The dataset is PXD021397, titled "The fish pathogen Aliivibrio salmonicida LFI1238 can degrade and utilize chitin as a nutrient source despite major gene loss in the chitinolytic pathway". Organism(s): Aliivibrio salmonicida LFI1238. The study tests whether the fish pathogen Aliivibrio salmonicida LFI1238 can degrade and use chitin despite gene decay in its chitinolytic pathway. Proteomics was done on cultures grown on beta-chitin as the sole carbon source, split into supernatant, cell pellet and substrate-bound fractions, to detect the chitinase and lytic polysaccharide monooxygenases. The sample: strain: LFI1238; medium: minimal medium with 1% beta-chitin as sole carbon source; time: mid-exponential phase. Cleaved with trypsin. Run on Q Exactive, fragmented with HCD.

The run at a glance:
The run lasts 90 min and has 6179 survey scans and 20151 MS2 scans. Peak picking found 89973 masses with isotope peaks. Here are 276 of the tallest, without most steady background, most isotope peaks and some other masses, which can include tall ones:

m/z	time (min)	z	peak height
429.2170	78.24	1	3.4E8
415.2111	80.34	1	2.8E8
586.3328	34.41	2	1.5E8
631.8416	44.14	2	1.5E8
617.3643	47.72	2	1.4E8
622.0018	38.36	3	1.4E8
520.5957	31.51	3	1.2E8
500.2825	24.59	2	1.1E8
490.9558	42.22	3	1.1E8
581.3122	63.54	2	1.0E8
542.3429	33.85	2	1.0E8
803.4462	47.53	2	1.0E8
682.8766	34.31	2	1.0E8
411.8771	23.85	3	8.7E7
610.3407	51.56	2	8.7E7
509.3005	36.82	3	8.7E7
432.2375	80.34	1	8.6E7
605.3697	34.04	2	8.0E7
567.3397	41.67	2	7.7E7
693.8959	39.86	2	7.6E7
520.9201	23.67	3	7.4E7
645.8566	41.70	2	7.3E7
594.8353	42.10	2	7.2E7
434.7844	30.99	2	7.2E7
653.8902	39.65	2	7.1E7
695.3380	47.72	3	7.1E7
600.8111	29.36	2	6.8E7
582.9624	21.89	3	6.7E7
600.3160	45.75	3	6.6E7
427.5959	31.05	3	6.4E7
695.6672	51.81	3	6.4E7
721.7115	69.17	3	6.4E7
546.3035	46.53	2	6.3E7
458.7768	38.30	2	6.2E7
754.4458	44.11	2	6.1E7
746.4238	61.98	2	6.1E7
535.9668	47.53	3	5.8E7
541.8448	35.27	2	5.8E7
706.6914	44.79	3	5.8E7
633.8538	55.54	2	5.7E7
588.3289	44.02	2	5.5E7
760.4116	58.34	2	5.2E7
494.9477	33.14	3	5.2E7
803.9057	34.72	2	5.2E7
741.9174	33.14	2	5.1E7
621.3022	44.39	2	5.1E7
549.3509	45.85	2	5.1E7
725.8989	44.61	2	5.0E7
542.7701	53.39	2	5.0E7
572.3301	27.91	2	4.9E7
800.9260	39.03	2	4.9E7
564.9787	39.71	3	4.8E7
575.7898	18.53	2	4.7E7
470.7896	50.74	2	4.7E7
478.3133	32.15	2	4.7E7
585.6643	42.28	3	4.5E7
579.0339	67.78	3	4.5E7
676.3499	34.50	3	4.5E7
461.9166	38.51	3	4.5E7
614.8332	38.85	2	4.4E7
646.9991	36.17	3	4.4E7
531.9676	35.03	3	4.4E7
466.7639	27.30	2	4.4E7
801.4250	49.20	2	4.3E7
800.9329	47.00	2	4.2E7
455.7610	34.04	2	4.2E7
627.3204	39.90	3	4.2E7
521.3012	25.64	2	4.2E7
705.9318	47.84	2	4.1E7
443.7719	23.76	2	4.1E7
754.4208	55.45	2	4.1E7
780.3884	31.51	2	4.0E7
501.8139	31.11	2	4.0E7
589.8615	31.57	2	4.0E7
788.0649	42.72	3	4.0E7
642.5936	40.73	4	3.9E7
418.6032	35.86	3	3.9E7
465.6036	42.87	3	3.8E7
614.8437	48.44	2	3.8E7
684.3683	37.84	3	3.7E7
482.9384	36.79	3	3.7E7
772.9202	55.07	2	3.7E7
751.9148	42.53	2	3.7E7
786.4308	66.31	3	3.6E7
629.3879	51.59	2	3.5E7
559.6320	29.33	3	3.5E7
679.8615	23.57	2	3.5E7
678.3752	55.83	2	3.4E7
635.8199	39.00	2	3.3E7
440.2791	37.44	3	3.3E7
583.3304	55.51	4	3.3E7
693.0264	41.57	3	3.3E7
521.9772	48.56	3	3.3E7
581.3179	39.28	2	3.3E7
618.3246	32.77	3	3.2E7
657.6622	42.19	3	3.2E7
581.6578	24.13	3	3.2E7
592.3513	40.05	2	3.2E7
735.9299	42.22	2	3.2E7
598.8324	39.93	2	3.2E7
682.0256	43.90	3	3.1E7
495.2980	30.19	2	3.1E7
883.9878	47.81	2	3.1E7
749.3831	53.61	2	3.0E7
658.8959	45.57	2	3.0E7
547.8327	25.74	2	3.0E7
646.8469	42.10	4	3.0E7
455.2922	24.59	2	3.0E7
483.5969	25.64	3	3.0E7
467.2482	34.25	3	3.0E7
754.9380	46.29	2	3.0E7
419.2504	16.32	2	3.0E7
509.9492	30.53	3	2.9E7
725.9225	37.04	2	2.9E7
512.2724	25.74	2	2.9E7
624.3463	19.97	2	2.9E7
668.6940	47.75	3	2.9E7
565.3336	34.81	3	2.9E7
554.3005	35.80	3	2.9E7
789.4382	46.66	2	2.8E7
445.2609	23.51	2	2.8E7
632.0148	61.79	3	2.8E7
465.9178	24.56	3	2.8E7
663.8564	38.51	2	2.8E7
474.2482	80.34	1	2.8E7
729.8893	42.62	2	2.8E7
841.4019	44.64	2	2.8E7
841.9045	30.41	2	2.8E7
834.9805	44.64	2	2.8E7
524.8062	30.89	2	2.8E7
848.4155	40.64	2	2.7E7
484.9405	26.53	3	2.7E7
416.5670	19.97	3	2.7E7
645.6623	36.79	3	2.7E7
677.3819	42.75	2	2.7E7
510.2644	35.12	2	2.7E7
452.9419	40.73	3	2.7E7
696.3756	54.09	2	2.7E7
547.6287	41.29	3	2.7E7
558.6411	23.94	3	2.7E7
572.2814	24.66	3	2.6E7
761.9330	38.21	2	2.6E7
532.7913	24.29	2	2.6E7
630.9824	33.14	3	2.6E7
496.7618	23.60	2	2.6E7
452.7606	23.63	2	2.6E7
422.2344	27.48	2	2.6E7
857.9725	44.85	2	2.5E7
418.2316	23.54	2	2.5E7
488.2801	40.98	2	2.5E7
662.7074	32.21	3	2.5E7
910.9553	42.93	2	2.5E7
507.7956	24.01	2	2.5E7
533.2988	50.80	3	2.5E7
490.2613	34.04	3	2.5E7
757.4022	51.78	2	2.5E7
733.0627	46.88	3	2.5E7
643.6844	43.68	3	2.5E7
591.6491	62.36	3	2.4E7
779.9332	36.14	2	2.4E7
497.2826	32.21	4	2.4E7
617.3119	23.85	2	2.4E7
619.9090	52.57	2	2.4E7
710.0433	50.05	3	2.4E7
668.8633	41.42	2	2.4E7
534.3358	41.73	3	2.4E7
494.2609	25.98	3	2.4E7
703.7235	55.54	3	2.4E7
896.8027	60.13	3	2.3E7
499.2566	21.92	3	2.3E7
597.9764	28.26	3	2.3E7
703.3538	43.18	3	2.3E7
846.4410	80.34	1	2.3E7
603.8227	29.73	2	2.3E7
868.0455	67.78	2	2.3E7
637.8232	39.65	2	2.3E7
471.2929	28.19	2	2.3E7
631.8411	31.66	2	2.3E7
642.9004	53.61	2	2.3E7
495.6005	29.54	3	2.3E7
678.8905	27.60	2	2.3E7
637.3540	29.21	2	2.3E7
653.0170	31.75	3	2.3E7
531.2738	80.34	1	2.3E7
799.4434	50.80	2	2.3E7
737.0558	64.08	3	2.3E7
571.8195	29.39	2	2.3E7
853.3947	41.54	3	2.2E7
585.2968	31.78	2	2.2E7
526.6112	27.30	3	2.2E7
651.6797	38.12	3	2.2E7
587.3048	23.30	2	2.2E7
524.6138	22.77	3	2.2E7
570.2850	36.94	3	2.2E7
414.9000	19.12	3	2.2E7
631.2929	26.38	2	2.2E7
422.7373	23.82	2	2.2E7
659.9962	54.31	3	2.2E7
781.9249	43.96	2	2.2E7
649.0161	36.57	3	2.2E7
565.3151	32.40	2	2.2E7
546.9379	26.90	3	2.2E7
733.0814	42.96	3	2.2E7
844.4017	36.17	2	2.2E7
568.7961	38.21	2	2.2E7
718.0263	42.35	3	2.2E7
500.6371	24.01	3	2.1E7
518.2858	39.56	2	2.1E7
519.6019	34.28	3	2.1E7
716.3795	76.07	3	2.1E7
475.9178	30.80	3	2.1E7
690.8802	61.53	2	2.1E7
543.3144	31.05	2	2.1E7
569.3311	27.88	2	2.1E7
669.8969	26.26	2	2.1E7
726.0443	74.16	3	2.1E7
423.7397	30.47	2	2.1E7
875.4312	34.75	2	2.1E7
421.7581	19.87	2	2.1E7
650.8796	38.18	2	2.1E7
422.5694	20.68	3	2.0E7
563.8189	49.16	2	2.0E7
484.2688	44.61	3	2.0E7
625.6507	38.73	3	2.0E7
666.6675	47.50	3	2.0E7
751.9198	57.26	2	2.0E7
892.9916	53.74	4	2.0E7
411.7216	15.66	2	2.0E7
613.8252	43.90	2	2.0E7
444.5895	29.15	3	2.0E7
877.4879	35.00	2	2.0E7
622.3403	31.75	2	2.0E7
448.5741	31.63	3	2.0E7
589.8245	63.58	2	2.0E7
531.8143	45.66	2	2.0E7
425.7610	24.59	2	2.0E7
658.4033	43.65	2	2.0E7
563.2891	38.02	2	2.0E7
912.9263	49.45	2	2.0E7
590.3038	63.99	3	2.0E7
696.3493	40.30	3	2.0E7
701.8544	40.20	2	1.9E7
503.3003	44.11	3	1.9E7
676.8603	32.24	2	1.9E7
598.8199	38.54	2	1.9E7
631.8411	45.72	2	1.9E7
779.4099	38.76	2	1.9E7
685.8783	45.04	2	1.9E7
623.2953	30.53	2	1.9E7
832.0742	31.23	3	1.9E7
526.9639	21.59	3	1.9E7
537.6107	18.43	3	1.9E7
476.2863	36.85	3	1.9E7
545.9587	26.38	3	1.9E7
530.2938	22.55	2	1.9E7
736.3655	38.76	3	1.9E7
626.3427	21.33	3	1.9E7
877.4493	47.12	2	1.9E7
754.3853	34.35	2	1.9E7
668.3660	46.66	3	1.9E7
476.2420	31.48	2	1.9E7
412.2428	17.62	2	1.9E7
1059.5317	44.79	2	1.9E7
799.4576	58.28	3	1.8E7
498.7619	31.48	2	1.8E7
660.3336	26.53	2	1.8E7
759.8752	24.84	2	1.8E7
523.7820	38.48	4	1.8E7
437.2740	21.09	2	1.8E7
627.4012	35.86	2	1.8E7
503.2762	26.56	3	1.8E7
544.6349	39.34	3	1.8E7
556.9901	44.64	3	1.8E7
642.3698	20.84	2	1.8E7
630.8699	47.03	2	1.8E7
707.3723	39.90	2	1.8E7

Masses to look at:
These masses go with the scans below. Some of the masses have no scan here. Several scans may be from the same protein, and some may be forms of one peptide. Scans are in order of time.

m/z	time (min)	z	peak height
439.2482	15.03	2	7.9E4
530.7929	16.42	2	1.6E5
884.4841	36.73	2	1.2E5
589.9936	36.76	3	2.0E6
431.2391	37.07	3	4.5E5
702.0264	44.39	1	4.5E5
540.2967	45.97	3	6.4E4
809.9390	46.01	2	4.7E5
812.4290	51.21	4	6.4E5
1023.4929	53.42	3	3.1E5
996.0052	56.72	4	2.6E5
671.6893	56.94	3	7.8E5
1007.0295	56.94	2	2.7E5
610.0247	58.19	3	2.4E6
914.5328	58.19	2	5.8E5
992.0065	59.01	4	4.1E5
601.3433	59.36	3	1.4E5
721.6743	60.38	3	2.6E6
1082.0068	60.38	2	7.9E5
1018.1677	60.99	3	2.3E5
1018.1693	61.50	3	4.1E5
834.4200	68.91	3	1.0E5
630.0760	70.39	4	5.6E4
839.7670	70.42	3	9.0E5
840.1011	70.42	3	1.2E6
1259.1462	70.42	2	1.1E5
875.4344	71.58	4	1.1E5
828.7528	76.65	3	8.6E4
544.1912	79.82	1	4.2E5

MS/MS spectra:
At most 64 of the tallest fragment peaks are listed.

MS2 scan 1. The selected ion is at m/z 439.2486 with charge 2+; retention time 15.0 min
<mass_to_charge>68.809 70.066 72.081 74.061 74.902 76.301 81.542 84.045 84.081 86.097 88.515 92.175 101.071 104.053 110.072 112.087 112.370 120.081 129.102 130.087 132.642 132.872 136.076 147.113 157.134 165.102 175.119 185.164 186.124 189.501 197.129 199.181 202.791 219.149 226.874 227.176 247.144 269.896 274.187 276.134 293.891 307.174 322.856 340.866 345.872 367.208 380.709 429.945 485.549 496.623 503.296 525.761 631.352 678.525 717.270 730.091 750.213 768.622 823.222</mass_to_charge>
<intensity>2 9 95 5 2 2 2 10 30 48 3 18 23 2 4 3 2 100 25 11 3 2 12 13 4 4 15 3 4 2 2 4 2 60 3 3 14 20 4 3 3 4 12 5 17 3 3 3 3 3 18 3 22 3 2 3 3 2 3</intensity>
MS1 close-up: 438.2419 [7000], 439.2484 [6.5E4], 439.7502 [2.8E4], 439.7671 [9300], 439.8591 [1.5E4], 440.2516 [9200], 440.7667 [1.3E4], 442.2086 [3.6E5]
Peak identities:
72.081,immonium V
74.061,immonium T
84.045,immonium Q-NH3
101.071,immonium Q
112.087,immonium R-NH3
120.081,immonium F
175.119,y1
219.149,a2
247.144,b2
274.187,y2
276.134,int. FQ
307.174,y5-H2O++
380.709,y6-H2O++
503.296,y4
631.352,y5
Leading candidate: VFQTQVR (confidence 85%)

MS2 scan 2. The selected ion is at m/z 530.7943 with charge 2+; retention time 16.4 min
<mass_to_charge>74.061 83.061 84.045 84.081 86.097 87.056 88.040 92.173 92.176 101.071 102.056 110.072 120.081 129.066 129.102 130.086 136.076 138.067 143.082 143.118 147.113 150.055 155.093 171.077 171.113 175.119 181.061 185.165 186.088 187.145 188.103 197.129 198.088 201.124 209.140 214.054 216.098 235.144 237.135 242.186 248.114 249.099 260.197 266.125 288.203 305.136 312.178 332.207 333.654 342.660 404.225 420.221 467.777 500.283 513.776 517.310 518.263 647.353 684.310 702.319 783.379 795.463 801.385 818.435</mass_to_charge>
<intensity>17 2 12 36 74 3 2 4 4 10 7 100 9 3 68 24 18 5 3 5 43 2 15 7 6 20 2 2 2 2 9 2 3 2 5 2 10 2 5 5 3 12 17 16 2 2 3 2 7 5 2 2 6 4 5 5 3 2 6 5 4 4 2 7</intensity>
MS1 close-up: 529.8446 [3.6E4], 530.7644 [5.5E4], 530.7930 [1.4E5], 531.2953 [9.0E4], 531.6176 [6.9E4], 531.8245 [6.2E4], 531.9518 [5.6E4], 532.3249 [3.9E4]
Peak identities:
74.061,immonium T
84.045,immonium Q-NH3
84.081,immonium K-NH3
86.097,immonium L/I
101.071,immonium Q
110.072,immonium H
120.081,immonium F
129.102,y1-H2O
130.086,y1-NH3
147.113,y1
188.103,int. QS-CO
198.088,int. QS-H2O
201.124,int. TV
216.098,int. QS
242.186,y2-H2O
248.114,b2-H2O
249.099,b2-NH3
260.197,y2
266.125,b2
342.660,b6-H2O++
684.310,b6-H2O
702.319,b6
783.379,b7-H2O
795.463,y7
801.385,b7
Leading candidate: HQSFTTVIK (confidence 99%)

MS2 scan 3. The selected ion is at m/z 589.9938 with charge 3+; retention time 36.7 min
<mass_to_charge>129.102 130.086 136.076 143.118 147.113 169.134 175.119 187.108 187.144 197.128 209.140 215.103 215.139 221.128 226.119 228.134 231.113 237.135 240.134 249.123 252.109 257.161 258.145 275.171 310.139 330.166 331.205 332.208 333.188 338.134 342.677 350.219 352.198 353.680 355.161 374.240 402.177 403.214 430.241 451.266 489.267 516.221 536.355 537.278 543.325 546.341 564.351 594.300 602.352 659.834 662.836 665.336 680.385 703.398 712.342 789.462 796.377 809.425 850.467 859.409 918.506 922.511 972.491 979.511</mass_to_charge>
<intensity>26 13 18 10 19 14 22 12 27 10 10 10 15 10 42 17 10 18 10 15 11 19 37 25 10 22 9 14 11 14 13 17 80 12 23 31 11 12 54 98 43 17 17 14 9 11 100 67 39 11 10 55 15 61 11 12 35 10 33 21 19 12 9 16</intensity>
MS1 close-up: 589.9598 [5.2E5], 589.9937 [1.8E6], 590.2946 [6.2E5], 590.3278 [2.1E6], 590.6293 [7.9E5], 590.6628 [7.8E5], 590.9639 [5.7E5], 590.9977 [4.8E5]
Peak identities:
129.102,y1-H2O
130.086,y1-NH3
147.113,y1
187.108,int. DV-CO
187.144,a2
197.128,b2-H2O
209.140,int. HV-CO
215.103,int. DV
215.139,b2
221.128,int. FT-CO
226.119,int. PQ
228.134,int. VQ
231.113,int. FT-H2O
237.135,int. HV
249.123,int. FT
257.161,y2-H2O
258.145,y2-NH3
275.171,y2
330.166,int. TID
331.205,b6++
350.219,int. LHV
352.198,b3
355.161,int. PQE
374.240,y3
451.266,b4
489.267,y4
536.355,a5
546.341,b5-H2O
564.351,b5
594.300,y10-NH3++
602.352,y5
703.398,y6
789.462,b7
850.467,y7
918.506,b8
979.511,y8
Leading candidate: TLHVIPQEFTIDVQK (confidence 99%)
Likely co-fragmented peptide: TYHNPVFIMAGGFGTR, 3+, precursor 589.96. Ions: y1 175.119, y3 333.188, b3 402.177, b4 516.221, y5 537.278, y7 665.336, b6 712.342, y8 796.377, b7 859.409, b8 972.491

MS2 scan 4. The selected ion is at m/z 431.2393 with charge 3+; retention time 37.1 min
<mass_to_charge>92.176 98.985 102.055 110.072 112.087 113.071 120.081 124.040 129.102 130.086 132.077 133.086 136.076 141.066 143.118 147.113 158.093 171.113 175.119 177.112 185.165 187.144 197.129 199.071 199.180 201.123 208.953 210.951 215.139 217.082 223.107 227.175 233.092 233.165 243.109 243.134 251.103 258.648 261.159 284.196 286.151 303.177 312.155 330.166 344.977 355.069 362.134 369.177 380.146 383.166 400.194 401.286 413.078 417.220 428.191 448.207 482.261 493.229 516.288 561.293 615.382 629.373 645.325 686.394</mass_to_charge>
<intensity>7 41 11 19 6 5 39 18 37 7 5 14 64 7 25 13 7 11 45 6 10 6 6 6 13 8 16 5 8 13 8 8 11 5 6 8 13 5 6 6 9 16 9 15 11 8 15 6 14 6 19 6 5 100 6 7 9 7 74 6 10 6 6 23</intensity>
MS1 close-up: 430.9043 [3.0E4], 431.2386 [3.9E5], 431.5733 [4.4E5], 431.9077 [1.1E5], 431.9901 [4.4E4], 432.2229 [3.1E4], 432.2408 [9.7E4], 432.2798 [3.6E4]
Peak identities:
102.055,immonium E
112.087,immonium R-NH3
136.076,immonium Y
143.118,int. LG-CO
158.093,y1-NH3
171.113,int. LG
175.119,y1
199.071,int. SE-H2O
199.180,int. LL-CO
215.139,int. EL-CO
217.082,int. SE
223.107,a2
227.175,int. LL
233.092,b2-H2O
243.109,int. NQ
243.134,int. EL
251.103,b2
258.648,y4++
284.196,int. LLG
286.151,y2-NH3
303.177,y2
312.155,int. SEL-H2O
330.166,int. SEL
362.134,b3-H2O
380.146,b3
400.194,y3-NH3
417.220,y3
493.229,b4
516.288,y4
629.373,y5
645.325,b6-H2O
686.394,y6
Leading candidate: YSELLGLVNQR (confidence 99%)

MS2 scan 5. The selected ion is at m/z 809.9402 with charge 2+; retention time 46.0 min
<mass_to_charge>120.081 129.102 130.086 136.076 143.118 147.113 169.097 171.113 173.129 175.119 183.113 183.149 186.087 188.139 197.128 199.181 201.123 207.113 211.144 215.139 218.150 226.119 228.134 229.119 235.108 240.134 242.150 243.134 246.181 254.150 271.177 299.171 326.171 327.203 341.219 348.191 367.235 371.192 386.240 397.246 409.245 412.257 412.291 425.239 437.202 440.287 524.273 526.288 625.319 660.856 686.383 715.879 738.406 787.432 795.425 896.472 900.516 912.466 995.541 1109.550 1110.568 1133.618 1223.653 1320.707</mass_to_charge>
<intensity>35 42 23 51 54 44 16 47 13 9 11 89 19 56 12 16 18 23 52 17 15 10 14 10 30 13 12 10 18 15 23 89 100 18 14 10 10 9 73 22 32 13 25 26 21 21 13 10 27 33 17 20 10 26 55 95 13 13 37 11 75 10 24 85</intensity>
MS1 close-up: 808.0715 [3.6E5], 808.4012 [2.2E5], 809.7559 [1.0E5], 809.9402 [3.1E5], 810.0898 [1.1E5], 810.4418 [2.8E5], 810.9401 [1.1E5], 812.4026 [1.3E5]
Peak identities:
129.102,y1-H2O
130.086,y1-NH3
136.076,immonium Y
143.118,a2
147.113,y1
171.113,b2
173.129,int. VT-CO
183.113,int. VT-H2O
183.149,int. PL-CO
186.087,int. GQ
197.128,int. LT-H2O
201.123,int. VT
211.144,int. PL
215.139,int. LT
226.119,int. QP
229.119,int. LD
246.181,y2
271.177,a3
299.171,b3
326.171,int. PLD
409.245,y3
425.239,int. PLDV
524.273,y4
526.288,int. PLDVT
625.319,y5
660.856,y12++
715.879,y13-H2O++
738.406,y6
795.425,y7
896.472,y8
995.541,y9
1110.568,y10
1223.653,y11
1320.707,y12
Leading candidate: IGQPLDVTGLTDYVK (confidence 99%)
Likely co-fragmented peptide: VGLGIPGM[+15.9949]EDAETGALLTSNVPAAK, 3+, precursor 809.75. Ions: y2 218.150, b4 327.203, y4 386.240, b5 440.287, y7 686.383, y8 787.432, y9 900.516

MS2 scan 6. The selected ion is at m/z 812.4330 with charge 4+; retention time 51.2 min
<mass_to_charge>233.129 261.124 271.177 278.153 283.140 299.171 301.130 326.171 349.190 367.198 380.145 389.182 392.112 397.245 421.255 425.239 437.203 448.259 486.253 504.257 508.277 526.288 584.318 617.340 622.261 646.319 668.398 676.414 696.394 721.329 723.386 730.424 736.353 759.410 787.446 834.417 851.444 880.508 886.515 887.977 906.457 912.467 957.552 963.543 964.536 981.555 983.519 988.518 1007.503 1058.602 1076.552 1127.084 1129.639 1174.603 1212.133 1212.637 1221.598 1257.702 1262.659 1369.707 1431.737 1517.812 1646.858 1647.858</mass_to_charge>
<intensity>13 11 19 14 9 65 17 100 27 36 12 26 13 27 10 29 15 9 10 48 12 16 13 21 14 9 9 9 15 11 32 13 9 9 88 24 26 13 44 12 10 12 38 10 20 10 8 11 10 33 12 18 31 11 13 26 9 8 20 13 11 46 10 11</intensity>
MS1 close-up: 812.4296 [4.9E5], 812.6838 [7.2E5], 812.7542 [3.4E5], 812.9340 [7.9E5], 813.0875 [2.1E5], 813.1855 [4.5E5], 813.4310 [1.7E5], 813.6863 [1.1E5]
Peak identities:
233.129,int. PY-CO
261.124,int. PY
271.177,a3
283.140,int. GQP
299.171,b3
301.130,int. HY
326.171,int. PLD
349.190,y3-H2O
367.198,y3
380.145,int. TDY
389.182,int. PYQ
421.255,int. GLLH
425.239,int. PLDV
504.257,y4
526.288,int. PLDVT
617.340,y5
730.424,y6
759.410,y14++
787.446,y7
886.515,y8
887.977,y16++
957.552,y9
983.519,y27+++
1058.602,y10
1076.552,y19++
1127.084,y20++
1129.639,y11
1212.133,y22++
1212.637,y22++ iso1
1257.702,y12
1262.659,y23++
1369.707,y25++
1517.812,y14
1646.858,y15
1647.858,y15 iso1
Leading candidate: IGQPLDVTGLTDYVKEPYQATAVGLLHYGK (confidence 99%)

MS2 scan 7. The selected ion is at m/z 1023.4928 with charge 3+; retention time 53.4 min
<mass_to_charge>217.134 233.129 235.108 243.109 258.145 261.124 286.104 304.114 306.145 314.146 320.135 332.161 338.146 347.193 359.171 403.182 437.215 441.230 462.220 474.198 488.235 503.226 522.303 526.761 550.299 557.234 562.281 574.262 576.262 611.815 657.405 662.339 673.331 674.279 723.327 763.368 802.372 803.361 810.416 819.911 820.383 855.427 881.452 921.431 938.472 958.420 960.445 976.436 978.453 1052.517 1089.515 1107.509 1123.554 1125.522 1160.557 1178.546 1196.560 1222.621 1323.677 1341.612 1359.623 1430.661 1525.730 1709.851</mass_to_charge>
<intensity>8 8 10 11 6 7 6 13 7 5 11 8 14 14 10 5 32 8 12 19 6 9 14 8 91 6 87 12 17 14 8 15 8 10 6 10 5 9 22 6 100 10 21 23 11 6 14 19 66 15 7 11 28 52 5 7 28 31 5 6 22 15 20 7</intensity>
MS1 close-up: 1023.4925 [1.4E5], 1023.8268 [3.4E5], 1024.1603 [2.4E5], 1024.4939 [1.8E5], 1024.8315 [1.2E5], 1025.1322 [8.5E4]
Peak identities:
233.129,int. PY-CO
235.108,int. YA
243.109,int. AGN
258.145,y2-H2O
261.124,int. PY
286.104,int. TSD-H2O
304.114,int. TSD
306.145,int. AYA
314.146,int. AGNA
320.135,b3-H2O
332.161,int. PYA
338.146,b3
347.193,y3
359.171,int. PFN
403.182,int. VTSD
437.215,b4
441.230,b8++
462.220,y4
474.198,int. PFND
503.226,int. PYAGN
522.303,a5
526.761,b10++
550.299,b5
562.281,b11++
574.262,int. PYAGNA
576.262,y5
611.815,b12++
662.339,b13++
674.279,int. PFNDAE
723.327,y6
763.368,b15++
802.372,y7-H2O
803.361,y7-NH3
810.416,b7
819.911,b16++
820.383,y7
855.427,b17++
881.452,b8
921.431,y8
938.472,b9
960.445,y9-H2O
978.453,y9
1052.517,b10
1107.509,y10-H2O
1123.554,b11
1125.522,y10
1178.546,y11-H2O
1196.560,y11
1222.621,b12
1323.677,b13
1341.612,y12-H2O
1359.623,y12
1430.661,y13
1525.730,b15
1709.851,b17
Leading candidate: HAEVLPYAGNAVTSDIAYAFGTPFNDAEK (confidence 99%)

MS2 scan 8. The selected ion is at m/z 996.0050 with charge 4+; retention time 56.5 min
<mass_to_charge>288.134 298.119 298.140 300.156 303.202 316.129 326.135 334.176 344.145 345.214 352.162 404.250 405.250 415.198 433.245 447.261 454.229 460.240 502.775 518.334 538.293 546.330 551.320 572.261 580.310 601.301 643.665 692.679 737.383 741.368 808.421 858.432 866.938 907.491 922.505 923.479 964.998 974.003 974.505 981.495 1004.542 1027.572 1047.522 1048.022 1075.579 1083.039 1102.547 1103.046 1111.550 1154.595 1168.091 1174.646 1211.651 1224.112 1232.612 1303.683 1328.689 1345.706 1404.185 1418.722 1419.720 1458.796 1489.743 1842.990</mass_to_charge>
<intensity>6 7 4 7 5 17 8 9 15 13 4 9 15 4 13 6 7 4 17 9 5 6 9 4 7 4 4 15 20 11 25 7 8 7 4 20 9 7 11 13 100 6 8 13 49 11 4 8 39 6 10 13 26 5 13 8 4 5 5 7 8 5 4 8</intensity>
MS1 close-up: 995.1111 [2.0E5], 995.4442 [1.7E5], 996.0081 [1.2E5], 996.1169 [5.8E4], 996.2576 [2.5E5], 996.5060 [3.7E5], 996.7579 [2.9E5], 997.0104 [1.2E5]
Peak identities:
288.134,a2
298.119,b2-H2O
300.156,int. GLE
303.202,y3
316.129,b2
326.135,int. EVD-H2O
344.145,int. EVD
404.250,y4
415.198,b3
454.229,int. PVAGE
502.775,y10++
538.293,y11++
551.320,y5
601.301,int. PVAGEF
737.383,y7
741.368,b20+++
808.421,y8
858.432,b15-NH3++
866.938,b15++
907.491,y9
923.479,b16++
964.998,b17-H2O++
974.003,b17++
974.505,b17++ iso1
1004.542,y10
1047.522,b18++
1048.022,b18++ iso1
1075.579,y11
1083.039,b19++
1102.547,b20-H2O++
1103.046,b20-NH3++
1111.550,b20++
1154.595,b10
1168.091,b21++
1174.646,y12
1232.612,b22++
1303.683,y13
1404.185,b25++
1418.722,y14
1419.720,y14 iso1
Leading candidate: EWVKPAINSEELAHQITM[+15.9949]AGLEVDEVAPVAGEFTGVK (confidence 99%)

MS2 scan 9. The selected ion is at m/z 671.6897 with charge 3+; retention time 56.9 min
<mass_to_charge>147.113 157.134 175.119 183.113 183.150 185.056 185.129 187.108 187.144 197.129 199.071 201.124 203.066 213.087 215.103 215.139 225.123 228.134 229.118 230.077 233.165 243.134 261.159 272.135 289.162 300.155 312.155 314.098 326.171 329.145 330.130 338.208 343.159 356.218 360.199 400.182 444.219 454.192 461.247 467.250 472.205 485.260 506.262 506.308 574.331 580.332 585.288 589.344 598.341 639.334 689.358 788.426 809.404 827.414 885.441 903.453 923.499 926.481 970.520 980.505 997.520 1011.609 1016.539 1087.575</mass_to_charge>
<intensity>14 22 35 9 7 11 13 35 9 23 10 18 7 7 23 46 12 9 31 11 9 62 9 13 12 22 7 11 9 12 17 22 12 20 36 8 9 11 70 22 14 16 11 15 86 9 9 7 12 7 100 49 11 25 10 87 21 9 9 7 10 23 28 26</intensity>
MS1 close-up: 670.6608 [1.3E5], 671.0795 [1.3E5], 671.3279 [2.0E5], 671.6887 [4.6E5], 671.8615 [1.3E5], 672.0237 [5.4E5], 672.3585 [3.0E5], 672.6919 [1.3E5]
Peak identities:
157.134,int. AI-CO
175.119,y1
185.129,int. AI
187.108,int. DV-CO
201.124,int. ID-CO
215.103,int. DV
215.139,a2
225.123,b2-H2O
228.134,int. LN
229.118,int. ID
230.077,int. ND
243.134,b2
272.135,y2-NH3
289.162,y2
300.155,int. AID
329.145,int. NDV
330.130,int. DVD
338.208,b3-H2O
343.159,int. LND
356.218,b3
360.199,y3
400.182,int. NDVA
444.219,y4-NH3
461.247,y4
467.250,b4-H2O
472.205,int. ELND
485.260,b4
574.331,y5
580.332,b5-H2O
598.341,b5
689.358,y6
788.426,y7
809.404,b7-H2O
827.414,b7
885.441,y8-H2O
903.453,y8
926.481,b8
997.520,b9
1016.539,y9
1087.575,y10
Leading candidate: ELLELNDVAIDVDLTANR (confidence 99%)

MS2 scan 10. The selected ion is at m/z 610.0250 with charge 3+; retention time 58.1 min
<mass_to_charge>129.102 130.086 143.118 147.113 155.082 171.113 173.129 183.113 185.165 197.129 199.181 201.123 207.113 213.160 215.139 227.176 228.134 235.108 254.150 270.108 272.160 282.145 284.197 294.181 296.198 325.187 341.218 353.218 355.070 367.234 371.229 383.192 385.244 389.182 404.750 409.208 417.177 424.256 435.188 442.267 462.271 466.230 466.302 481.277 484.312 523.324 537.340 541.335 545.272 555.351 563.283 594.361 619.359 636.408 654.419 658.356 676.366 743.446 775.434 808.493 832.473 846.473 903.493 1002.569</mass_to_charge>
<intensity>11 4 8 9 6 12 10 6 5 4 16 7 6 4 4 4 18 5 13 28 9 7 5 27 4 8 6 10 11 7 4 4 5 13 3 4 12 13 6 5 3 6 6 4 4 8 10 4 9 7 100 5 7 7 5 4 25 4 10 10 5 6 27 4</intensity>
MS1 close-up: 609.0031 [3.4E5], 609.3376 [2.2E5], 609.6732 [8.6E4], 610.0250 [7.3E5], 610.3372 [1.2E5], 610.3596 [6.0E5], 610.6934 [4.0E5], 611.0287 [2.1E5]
Peak identities:
129.102,y1-H2O
130.086,y1-NH3
143.118,a2
147.113,y1
155.082,int. PG
171.113,b2
173.129,int. TV-CO
183.113,int. TV-H2O
185.165,int. VL-CO
197.129,int. LT-H2O
201.123,int. TV
213.160,int. VL
215.139,int. LT
228.134,int. VGA
254.150,int. GLT-H2O
270.108,int. PGD
272.160,int. GLT
282.145,y5++
284.197,b3
294.181,y2
341.218,int. VAVA
367.234,b4-H2O
371.229,int. GLTV
383.192,int. LPGD
385.244,b4
409.208,y3
417.177,int. PGDF
466.230,y4
466.302,b5-H2O
484.312,b5
537.340,b6-H2O
545.272,y5-H2O
555.351,b6
563.283,y5
636.408,b7-H2O
654.419,b7
658.356,y6-H2O
676.366,y6
775.434,y7
808.493,b9-H2O
846.473,y8
903.493,y9
1002.569,y10
Leading candidate: LGLTVAVATVGAVLPGDFK (confidence 99%)

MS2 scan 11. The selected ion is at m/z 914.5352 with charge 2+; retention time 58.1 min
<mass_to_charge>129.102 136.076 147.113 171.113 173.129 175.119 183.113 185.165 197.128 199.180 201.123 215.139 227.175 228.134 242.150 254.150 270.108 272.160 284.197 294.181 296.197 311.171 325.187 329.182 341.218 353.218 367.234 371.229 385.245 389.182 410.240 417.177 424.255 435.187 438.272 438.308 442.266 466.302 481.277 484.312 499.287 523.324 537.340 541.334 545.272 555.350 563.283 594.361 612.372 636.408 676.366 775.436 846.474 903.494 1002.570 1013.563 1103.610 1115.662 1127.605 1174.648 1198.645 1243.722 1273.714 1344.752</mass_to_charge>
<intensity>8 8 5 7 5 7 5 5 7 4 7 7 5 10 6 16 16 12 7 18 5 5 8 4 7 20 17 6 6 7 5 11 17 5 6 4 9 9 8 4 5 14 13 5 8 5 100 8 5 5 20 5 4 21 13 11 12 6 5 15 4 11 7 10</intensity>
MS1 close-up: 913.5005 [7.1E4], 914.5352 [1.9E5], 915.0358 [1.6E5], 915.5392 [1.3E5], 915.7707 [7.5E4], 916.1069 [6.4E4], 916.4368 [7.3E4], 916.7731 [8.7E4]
Same neutral mass as scan 10, at another charge and at about the same time. Shared peaks include that scan's y1, y2, y5, y6, y7, y8, y9 and y10.
Peak identities:
129.102,y1-H2O
147.113,y1
171.113,b2
173.129,int. TV-CO
183.113,int. TV-H2O
197.128,int. LT-H2O
201.123,int. TV
215.139,int. LT
228.134,int. VGA
242.150,int. AVA
254.150,int. GLT-H2O
270.108,int. PGD
272.160,int. GLT
284.197,b3
294.181,y2
329.182,int. ATVG
341.218,int. VAVA
367.234,b4-H2O
371.229,int. GLTV
385.245,b4
417.177,int. PGDF
466.302,b5-H2O
484.312,b5
537.340,b6-H2O
545.272,y5-H2O
555.350,b6
563.283,y5
636.408,b7-H2O
676.366,y6
775.436,y7
846.474,y8
903.494,y9
1002.570,y10
1103.610,y11
1174.648,y12
1273.714,y13
1344.752,y14
Leading candidate: LGLTVAVATVGAVLPGDFK (confidence 99%)

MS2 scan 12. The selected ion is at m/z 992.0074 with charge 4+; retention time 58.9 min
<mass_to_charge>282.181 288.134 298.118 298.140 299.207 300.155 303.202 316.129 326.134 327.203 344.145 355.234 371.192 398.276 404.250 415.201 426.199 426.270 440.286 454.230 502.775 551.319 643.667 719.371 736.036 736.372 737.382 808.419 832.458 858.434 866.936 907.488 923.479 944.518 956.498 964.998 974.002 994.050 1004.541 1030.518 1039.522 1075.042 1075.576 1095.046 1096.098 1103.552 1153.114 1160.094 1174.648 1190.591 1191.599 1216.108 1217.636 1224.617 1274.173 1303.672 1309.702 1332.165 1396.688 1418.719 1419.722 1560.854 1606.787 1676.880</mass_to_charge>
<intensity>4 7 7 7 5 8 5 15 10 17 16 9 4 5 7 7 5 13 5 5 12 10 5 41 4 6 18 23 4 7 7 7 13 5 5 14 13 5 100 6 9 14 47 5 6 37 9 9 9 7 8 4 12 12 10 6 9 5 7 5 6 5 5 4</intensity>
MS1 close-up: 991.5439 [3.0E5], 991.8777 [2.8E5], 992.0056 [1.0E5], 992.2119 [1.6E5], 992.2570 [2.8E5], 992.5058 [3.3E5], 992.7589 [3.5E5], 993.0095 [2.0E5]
Relative to scan 8, this peptide measures about 15.99 Da lighter. The peaks in common include scan 8's y7, y8, y9, y10, y10++, y11, y12 and y14. Shifted by that mass, divided by the ion's charge: scan 8's b18++ to 1039.522, b19++ to 1075.042, b20++ to 1103.552, b20+++ to 736.036, b21++ to 1160.094.
Peak identities:
282.181,int. PAI
288.134,a2
298.118,b2-H2O
300.155,int. GLE
303.202,y3
316.129,b2
326.134,int. EVD-H2O
344.145,int. EVD
371.192,int. AGLE
404.250,y4
415.201,b3
454.230,int. PVAGE
502.775,y10++
551.319,y5
719.371,y7-H2O
736.036,b20+++
736.372,b20+++ iso1
737.382,y7
808.419,y8
866.936,b15++
907.488,y9
923.479,b16++
964.998,b17-H2O++
974.002,b17++
1004.541,y10
1030.518,b18-H2O++
1039.522,b18++
1075.042,b19++
1075.576,y11
1095.046,b20-NH3++
1103.552,b20++
1160.094,b21++
1174.648,y12
1216.108,b22-NH3++
1224.617,b22++
1418.719,y14
1419.722,y14 iso1
Leading candidate: EWVKPAINSEELAHQITMAGLEVDEVAPVAGEFTGVK (confidence 99%)

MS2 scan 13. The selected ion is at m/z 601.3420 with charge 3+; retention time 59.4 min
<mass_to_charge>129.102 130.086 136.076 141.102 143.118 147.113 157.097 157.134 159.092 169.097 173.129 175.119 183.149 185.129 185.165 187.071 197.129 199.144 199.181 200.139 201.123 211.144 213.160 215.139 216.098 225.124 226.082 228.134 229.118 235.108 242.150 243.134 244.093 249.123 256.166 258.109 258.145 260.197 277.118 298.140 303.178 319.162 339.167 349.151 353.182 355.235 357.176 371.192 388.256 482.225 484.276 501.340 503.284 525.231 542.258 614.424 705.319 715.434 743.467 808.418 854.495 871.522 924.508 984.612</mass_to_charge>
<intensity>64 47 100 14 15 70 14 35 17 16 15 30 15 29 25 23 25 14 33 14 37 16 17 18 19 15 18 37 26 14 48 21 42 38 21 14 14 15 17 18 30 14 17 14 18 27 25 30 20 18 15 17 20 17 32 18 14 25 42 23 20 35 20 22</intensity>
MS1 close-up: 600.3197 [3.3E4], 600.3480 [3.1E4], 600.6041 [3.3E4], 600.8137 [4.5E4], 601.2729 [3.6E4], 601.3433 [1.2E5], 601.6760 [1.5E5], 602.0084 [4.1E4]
Peak identities:
129.102,y1-H2O
130.086,y1-NH3
136.076,immonium Y
147.113,y1
216.098,a2
226.082,b2-H2O
244.093,b2
260.197,y2
339.167,b3-H2O
349.151,int. NAY
353.182,int. LQE-H2O
355.235,int. LLQ
357.176,b3
371.192,int. LQE
484.276,int. LLQE
501.340,y4
525.231,b5-NH3
542.258,b5
614.424,y5
705.319,b6
743.467,y6
854.495,y7-NH3
871.522,y7
984.612,y8
Leading candidate: NELNAYLLQELQLIK (confidence 99%)

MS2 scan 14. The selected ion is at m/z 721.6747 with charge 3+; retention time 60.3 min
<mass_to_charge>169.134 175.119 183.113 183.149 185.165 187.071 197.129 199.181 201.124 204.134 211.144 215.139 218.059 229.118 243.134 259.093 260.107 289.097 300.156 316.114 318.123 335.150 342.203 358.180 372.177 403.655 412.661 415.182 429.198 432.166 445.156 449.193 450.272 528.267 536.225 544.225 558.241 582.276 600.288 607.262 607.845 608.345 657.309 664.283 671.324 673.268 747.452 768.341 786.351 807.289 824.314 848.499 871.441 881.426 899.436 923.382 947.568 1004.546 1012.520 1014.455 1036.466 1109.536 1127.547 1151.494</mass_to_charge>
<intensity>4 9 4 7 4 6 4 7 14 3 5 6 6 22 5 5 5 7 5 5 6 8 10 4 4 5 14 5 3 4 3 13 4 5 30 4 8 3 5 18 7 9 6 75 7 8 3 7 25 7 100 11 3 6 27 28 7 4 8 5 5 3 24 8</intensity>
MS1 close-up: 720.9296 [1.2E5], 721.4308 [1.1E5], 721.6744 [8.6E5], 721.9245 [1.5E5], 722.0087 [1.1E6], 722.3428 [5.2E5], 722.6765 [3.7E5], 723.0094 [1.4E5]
Peak identities:
175.119,y1
187.071,int. GE
201.124,a2
218.059,int. C[+57.0215]G
229.118,b2
259.093,int. EE
260.107,int. VC[+57.0215]
289.097,int. C[+57.0215]GA
316.114,int. GEE
318.123,y2-NH3
335.150,y2
342.203,b3
372.177,int. EEL
403.655,y7-H2O++
412.661,y7++
415.182,int. DIGE
429.198,int. IGEE
432.166,y3-NH3
445.156,int. GEEE
449.193,y3
528.267,b5
536.225,y4
607.262,y5
657.309,b6
664.283,y6
768.341,b7-H2O
786.351,b7
807.289,y7-NH3
824.314,y7
871.441,a8
881.426,b8-H2O
899.436,b8
923.382,y8
1012.520,b9
1036.466,y9
1109.536,b10-H2O
1127.547,b10
1151.494,y10
Leading candidate: IDIGEEELLDIVC[+57.0215]GASNC[+57.0215]R (confidence 99%)
Likely co-fragmented peptide: ELGPVVTALLFAGR, 2+, precursor 721.92. Ions: b2 243.134, b3 300.156, y7 747.452, y8 848.499, y9 947.568

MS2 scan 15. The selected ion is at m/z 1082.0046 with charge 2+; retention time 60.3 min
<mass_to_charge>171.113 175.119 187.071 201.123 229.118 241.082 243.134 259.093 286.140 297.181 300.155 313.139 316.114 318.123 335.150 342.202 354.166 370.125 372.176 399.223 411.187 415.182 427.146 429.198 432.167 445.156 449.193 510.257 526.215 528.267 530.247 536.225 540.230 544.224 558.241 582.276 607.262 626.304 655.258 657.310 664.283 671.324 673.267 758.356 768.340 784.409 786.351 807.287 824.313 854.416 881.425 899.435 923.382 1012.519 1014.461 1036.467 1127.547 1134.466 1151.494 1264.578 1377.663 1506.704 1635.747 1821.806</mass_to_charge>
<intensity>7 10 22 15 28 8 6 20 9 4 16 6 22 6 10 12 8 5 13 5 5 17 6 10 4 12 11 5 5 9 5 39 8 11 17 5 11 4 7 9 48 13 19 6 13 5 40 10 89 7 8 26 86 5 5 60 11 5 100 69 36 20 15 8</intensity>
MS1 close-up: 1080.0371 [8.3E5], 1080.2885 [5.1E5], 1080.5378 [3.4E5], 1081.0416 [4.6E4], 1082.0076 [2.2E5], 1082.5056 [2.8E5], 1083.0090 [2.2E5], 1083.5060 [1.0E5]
The same neutral mass as scan 14, at another charge and at about the same time. Recurring here: that scan's y3, y4, y5, y6, y7, y8, y9 and y10.
Peak identities:
171.113,int. IG
175.119,y1
187.071,int. GE
201.123,a2
229.118,b2
241.082,int. EE-H2O
243.134,int. EL
259.093,int. EE
286.140,int. DIG
300.155,int. IGE
316.114,int. GEE
318.123,y2-NH3
335.150,y2
342.202,b3
354.166,int. EEL-H2O
372.176,int. EEL
399.223,b4
415.182,int. DIGE
429.198,int. IGEE
432.167,y3-NH3
445.156,int. GEEE
449.193,y3
510.257,b5-H2O
528.267,b5
536.225,y4
607.262,y5
657.310,b6
664.283,y6
758.356,a7
768.340,b7-H2O
786.351,b7
807.287,y7-NH3
824.313,y7
881.425,b8-H2O
899.435,b8
923.382,y8
1012.519,b9
1036.467,y9
1127.547,b10
1134.466,y10-NH3
1151.494,y10
1264.578,y11
1377.663,y12
1506.704,y13
1635.747,y14
1821.806,y16
Leading candidate: IDIGEEELLDIVC[+57.0215]GASNC[+57.0215]R (confidence 99%)

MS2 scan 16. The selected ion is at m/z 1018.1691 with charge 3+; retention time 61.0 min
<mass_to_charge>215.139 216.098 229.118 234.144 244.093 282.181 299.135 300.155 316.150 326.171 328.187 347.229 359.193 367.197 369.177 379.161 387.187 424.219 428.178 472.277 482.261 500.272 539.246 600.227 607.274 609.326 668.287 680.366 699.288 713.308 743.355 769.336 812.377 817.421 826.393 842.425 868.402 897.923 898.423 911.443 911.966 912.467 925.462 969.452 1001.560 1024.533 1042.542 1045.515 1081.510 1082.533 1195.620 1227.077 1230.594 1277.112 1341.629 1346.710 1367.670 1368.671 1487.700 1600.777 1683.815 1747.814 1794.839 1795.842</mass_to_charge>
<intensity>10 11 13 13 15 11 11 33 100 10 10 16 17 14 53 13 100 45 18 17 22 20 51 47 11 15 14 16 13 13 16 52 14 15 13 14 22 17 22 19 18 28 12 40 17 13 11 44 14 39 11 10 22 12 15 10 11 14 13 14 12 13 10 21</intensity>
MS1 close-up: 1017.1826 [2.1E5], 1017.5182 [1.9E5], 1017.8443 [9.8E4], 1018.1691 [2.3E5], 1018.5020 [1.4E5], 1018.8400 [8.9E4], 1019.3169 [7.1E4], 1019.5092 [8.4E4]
Peak identities:
234.144,y2
300.155,int. IDA
316.150,b3
328.187,int. IVD
347.229,y3
359.193,a4
369.177,b4-H2O
379.161,int. TNY
387.187,b4
472.277,a5
482.261,b5-H2O
500.272,b5
609.326,y5
680.366,y6
699.288,int. PMHAFD
817.421,y7
1024.533,b10-H2O
1042.542,b10
1045.515,y9
1227.077,y21++
1230.594,y11
1341.629,y12-NH3
1368.671,y24++
1487.700,y13
1600.777,y14
1683.815,y15-CH4SO
1747.814,y15
Leading candidate: SIDAIVDITNYVM[+15.9949]LEQGQPMHAFDLSK as its M+1 isotope (confidence 99%)

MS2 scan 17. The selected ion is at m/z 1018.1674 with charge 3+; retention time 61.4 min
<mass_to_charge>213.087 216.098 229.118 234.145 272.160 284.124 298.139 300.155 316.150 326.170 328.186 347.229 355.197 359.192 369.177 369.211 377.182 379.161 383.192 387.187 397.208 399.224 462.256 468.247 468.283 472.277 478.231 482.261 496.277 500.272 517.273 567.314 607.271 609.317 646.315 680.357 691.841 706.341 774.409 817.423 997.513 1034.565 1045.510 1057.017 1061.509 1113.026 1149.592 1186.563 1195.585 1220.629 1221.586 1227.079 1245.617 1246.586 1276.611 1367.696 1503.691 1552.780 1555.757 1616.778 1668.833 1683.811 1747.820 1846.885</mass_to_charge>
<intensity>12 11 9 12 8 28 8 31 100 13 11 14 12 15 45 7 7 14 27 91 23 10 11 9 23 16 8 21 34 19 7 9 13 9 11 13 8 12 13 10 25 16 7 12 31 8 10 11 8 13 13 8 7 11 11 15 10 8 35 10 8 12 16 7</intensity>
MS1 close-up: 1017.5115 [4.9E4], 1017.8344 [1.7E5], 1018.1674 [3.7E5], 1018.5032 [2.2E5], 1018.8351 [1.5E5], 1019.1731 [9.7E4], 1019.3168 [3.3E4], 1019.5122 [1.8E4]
Peak identities:
216.098,int. TN
229.118,int. ID
234.145,y2
298.139,b3-H2O
300.155,int. IDA
316.150,b3
328.186,int. IVD
347.229,y3
359.192,a4
369.177,b4-H2O
377.182,int. NYV
379.161,int. TNY
387.187,b4
399.224,int. DAIV
462.256,y4
472.277,a5
478.231,int. TNYV
482.261,b5-H2O
500.272,b5
680.357,y6
817.423,y7
997.513,y9-CH4SO
1061.509,y9
1113.026,y19++
1186.563,b21++
1227.079,y21++
1246.586,y11
1276.611,y22++
1503.691,y13
1552.780,y14-CH4SO
1616.778,y14
1683.811,y15-CH4SO
1747.820,y15
1846.885,y16
Leading candidate: SIDAIVDITNYVMLEQGQPM[+15.9949]HAFDLSK as its M+1 isotope (confidence 99%)

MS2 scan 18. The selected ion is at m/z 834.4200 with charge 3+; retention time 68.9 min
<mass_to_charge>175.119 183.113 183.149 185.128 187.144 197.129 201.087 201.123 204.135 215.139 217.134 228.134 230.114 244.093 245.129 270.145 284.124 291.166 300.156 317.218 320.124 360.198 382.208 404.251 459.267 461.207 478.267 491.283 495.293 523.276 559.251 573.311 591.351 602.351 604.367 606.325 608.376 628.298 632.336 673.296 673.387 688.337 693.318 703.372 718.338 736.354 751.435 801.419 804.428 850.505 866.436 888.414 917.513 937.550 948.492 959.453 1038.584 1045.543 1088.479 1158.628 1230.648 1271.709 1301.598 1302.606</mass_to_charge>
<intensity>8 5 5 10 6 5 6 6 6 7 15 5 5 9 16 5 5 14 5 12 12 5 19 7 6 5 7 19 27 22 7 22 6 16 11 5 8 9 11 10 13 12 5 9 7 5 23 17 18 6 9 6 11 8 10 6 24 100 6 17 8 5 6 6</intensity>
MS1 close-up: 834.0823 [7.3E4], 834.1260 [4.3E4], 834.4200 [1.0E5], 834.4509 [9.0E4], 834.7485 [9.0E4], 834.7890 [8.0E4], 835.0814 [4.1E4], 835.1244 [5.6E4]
Peak identities:
185.128,b2
204.135,y2
291.166,y3
300.156,b3
404.251,y4
461.207,int. AELM[+15.9949]
491.283,y5
604.367,y6
628.298,b6
751.435,y7
850.505,y8
888.414,b8
959.453,b9
1038.584,y10
Leading candidate: AIDQAELM[+15.9949]AEC[+57.0215]TITSVFISLSGK as its M+1 isotope (confidence 99%)

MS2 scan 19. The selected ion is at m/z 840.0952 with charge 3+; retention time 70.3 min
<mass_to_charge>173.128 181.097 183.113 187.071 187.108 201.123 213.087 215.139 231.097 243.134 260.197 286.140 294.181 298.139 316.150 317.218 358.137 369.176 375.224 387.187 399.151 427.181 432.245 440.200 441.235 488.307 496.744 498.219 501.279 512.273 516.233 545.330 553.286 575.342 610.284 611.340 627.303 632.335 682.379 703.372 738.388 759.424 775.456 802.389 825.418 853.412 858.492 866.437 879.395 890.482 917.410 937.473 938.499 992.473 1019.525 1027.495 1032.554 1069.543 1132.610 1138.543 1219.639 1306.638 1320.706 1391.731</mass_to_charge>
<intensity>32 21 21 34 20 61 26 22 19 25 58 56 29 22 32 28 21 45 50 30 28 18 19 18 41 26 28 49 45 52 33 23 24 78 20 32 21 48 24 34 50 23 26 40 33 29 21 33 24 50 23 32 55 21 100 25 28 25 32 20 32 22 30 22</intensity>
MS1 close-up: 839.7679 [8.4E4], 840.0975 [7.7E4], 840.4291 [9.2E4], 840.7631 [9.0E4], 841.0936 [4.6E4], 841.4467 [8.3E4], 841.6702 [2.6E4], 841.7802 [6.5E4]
Peak identities:
187.071,b2
260.197,y2
286.140,b3
298.139,int. DVT-H2O
316.150,int. DVT
369.176,b4-H2O
375.224,y3
387.187,b4
441.235,int. EPTI
488.307,y4
498.219,b5-H2O
512.273,int. PTIEA
516.233,b5
575.342,y5
611.340,int. PTIEAV
775.456,y7
890.482,y8
1019.525,y9
1027.495,b10
1132.610,y10
1219.639,y11
1391.731,y13
Leading candidate: ADVTEPTIEAVATSIEDTVSIDIK as its M+1 isotope (confidence 90%)

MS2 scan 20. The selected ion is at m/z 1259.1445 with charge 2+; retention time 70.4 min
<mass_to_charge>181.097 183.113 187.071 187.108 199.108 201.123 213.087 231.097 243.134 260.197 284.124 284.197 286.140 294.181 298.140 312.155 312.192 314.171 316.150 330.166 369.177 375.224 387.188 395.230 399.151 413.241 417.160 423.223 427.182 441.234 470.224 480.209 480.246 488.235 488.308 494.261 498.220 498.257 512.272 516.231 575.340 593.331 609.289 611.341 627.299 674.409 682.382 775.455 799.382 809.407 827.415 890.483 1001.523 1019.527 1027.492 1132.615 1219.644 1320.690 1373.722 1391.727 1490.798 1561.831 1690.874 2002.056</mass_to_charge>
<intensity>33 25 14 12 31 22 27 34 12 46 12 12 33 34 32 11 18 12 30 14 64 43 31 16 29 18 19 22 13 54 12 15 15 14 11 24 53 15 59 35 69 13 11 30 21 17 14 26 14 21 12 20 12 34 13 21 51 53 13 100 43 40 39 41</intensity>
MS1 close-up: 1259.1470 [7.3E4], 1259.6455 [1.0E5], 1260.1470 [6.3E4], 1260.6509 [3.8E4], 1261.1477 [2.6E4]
Peak identities:
181.097,int. PT-H2O
183.113,int. VT-H2O
187.071,b2
187.108,int. VS
199.108,int. PT
201.123,int. VT
213.087,int. TE-H2O
231.097,int. TE
243.134,int. IE
260.197,y2
286.140,b3
294.181,int. PTI-H2O
298.140,int. DVT-H2O
312.155,int. VTE-H2O
312.192,int. PTI
314.171,int. IEA
316.150,int. DVT
330.166,int. VTE
369.177,b4-H2O
375.224,y3
387.188,b4
413.241,int. IEAV
441.234,int. EPTI
488.235,a5
488.308,y4
498.220,b5-H2O
512.272,int. PTIEA
516.231,b5
575.340,y5
611.341,int. PTIEAV
674.409,y6
775.455,y7
809.407,b8-H2O
827.415,b8
890.483,y8
1019.527,y9
1027.492,b10
1132.615,y10
1219.644,y11
1320.690,y12
1373.722,y13-H2O
1391.727,y13
1490.798,y14
1561.831,y15
1690.874,y16
2002.056,y19
Leading candidate: ADVTEPTIEAVATSIEDTVSIDIK (confidence 99%)

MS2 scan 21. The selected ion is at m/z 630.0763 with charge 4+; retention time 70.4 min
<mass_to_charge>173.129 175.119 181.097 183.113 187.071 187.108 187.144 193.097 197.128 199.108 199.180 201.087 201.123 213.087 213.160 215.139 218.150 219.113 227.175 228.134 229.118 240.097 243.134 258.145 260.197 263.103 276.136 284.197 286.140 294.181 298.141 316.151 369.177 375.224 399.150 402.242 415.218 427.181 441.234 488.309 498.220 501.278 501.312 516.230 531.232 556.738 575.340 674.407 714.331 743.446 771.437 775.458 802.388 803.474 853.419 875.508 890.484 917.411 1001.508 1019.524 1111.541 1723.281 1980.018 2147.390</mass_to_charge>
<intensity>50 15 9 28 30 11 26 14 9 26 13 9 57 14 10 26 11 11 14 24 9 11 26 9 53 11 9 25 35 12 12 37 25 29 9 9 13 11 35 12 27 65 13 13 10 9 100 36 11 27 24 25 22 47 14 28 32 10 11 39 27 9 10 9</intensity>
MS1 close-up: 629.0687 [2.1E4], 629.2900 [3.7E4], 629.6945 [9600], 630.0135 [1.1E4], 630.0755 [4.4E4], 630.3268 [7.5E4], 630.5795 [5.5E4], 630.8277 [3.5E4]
Same neutral mass as scan 20, at another charge and at about the same time. Recurring here: that scan's y2, y3, y4, y5, y6, y7, y8 and y9.
Peak identities:
187.071,b2
258.145,a3
260.197,y2
286.140,b3
298.141,int. DVT-H2O
316.151,int. DVT
369.177,b4-H2O
375.224,y3
415.218,int. TIEA
441.234,int. EPTI
488.309,y4
498.220,b5-H2O
516.230,b5
575.340,y5
674.407,y6
714.331,b7
775.458,y7
890.484,y8
1001.508,y9-H2O
1019.524,y9
Leading candidate: ADVTEPTIEAVATSIEDTVSIDIK (confidence 99%)

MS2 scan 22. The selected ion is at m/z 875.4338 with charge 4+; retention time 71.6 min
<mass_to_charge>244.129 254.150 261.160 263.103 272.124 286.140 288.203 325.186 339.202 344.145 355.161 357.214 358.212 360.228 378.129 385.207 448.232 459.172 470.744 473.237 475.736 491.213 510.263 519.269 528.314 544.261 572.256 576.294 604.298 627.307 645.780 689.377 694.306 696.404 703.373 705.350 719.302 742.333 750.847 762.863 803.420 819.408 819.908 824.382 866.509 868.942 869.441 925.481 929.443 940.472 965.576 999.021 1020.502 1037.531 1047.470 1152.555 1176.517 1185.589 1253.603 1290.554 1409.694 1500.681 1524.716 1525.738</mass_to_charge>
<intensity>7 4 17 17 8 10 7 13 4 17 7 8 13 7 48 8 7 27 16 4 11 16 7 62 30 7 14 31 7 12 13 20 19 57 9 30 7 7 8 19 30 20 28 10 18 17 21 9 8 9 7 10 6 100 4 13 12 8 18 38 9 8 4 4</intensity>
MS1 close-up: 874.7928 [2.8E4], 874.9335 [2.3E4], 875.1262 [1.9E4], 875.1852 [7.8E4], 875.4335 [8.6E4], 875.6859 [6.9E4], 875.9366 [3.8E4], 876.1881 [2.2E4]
Peak identities: nothing assigned
Leading candidate: unassigned

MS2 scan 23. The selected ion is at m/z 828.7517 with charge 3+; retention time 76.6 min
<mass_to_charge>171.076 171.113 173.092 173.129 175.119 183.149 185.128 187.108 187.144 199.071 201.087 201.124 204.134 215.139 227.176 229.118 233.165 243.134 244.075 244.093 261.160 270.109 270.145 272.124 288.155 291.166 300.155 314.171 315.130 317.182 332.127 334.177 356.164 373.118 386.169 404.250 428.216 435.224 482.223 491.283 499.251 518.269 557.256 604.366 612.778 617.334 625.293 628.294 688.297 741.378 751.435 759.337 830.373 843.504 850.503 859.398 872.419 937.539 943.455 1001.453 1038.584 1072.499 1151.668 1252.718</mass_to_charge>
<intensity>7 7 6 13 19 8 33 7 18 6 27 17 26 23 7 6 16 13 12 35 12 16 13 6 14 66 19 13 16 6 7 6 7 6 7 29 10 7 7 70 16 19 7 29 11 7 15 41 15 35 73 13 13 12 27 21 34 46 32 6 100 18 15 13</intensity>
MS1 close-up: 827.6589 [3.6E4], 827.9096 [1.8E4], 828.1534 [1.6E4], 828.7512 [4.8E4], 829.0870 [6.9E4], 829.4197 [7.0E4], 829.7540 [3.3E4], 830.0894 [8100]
Peak identities:
173.092,int. AE-CO
173.129,int. IS-CO
185.128,b2
187.108,y2-NH3
187.144,int. TI-CO
201.087,int. AE
201.124,int. IS
204.134,y2
215.139,int. TI
229.118,int. ID
233.165,int. FI-CO
243.134,int. EL
244.093,int. DQ
261.160,int. FI
270.145,int. TSV-H2O
288.155,int. TSV
291.166,y3
300.155,b3
314.171,int. AEL
315.130,int. DQA
332.127,int. MAE
334.177,int. SVF
404.250,y4
428.216,b4
435.224,int. TSVF
482.223,b5-NH3
491.283,y5
499.251,b5
604.366,y6
628.294,b6
741.378,b7
751.435,y7
850.503,y8
872.419,b8
937.539,y9
943.455,b9
1038.584,y10
1072.499,b10
1151.668,y11
1252.718,y12
Leading candidate: AIDQAELMAEC[+57.0215]TITSVFISLSGK (confidence 99%)

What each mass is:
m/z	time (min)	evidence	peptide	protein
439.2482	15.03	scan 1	VFQTQVR	ftsA
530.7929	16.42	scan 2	HQSFTTVIK	ftsA
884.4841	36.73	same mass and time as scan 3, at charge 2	TLHVIPQEFTIDVQK	ftsA
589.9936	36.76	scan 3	TLHVIPQEFTIDVQK	ftsA
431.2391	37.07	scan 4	YSELLGLVNQR	ftsA
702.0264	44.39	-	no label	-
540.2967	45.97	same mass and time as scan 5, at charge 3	IGQPLDVTGLTDYVK	ftsA
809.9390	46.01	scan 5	IGQPLDVTGLTDYVK	ftsA
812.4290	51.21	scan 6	IGQPLDVTGLTDYVKEPYQATAVGLLHYGK	ftsA
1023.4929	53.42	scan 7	HAEVLPYAGNAVTSDIAYAFGTPFNDAEK	ftsA
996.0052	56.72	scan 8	EWVKPAINSEELAHQITM[+15.9949]AGLEVDEVAPVAGEFTGVK	pheT
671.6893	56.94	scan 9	ELLELNDVAIDVDLTANR	pheT
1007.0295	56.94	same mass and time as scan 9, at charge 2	ELLELNDVAIDVDLTANR	pheT
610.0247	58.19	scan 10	LGLTVAVATVGAVLPGDFK	pheT
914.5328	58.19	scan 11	LGLTVAVATVGAVLPGDFK	pheT
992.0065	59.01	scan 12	EWVKPAINSEELAHQITMAGLEVDEVAPVAGEFTGVK	pheT
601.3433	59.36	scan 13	NELNAYLLQELQLIK	murF
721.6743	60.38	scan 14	IDIGEEELLDIVC[+57.0215]GASNC[+57.0215]R	pheT
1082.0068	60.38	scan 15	IDIGEEELLDIVC[+57.0215]GASNC[+57.0215]R	pheT
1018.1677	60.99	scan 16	SIDAIVDITNYVM[+15.9949]LEQGQPMHAFDLSK as its M+1 isotope	pheT
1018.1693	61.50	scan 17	SIDAIVDITNYVMLEQGQPM[+15.9949]HAFDLSK as its M+1 isotope	pheT
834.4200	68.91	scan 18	AIDQAELM[+15.9949]AEC[+57.0215]TITSVFISLSGK as its M+1 isotope	ftsA
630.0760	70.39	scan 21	ADVTEPTIEAVATSIEDTVSIDIK	pheT
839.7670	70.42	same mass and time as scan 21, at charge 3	ADVTEPTIEAVATSIEDTVSIDIK	pheT
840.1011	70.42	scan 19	ADVTEPTIEAVATSIEDTVSIDIK as its M+1 isotope	pheT
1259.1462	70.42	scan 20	ADVTEPTIEAVATSIEDTVSIDIK	pheT
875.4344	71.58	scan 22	no label	-
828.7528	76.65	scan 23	AIDQAELMAEC[+57.0215]TITSVFISLSGK	ftsA
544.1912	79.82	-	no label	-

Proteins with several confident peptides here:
- Scans 1, 2, 3, 4, 5, 6, 7, 18 and 23: 8 peptides of Cell division protein FtsA (ftsA, B6ELH2). These scans cover residues 64-86, 127-141, 228-256, 301-311, 351-387 and 402-410 of its 420 residues.
- Scans 8, 9, 10, 11, 12, 14, 15, 16, 17, 19, 20 and 21: 6 peptides of Phenylalanine--tRNA ligase beta subunit (pheT, B6EN07). These scans cover residues 10-46, 67-104, 149-166, 185-208 and 245-271 of its 795 residues.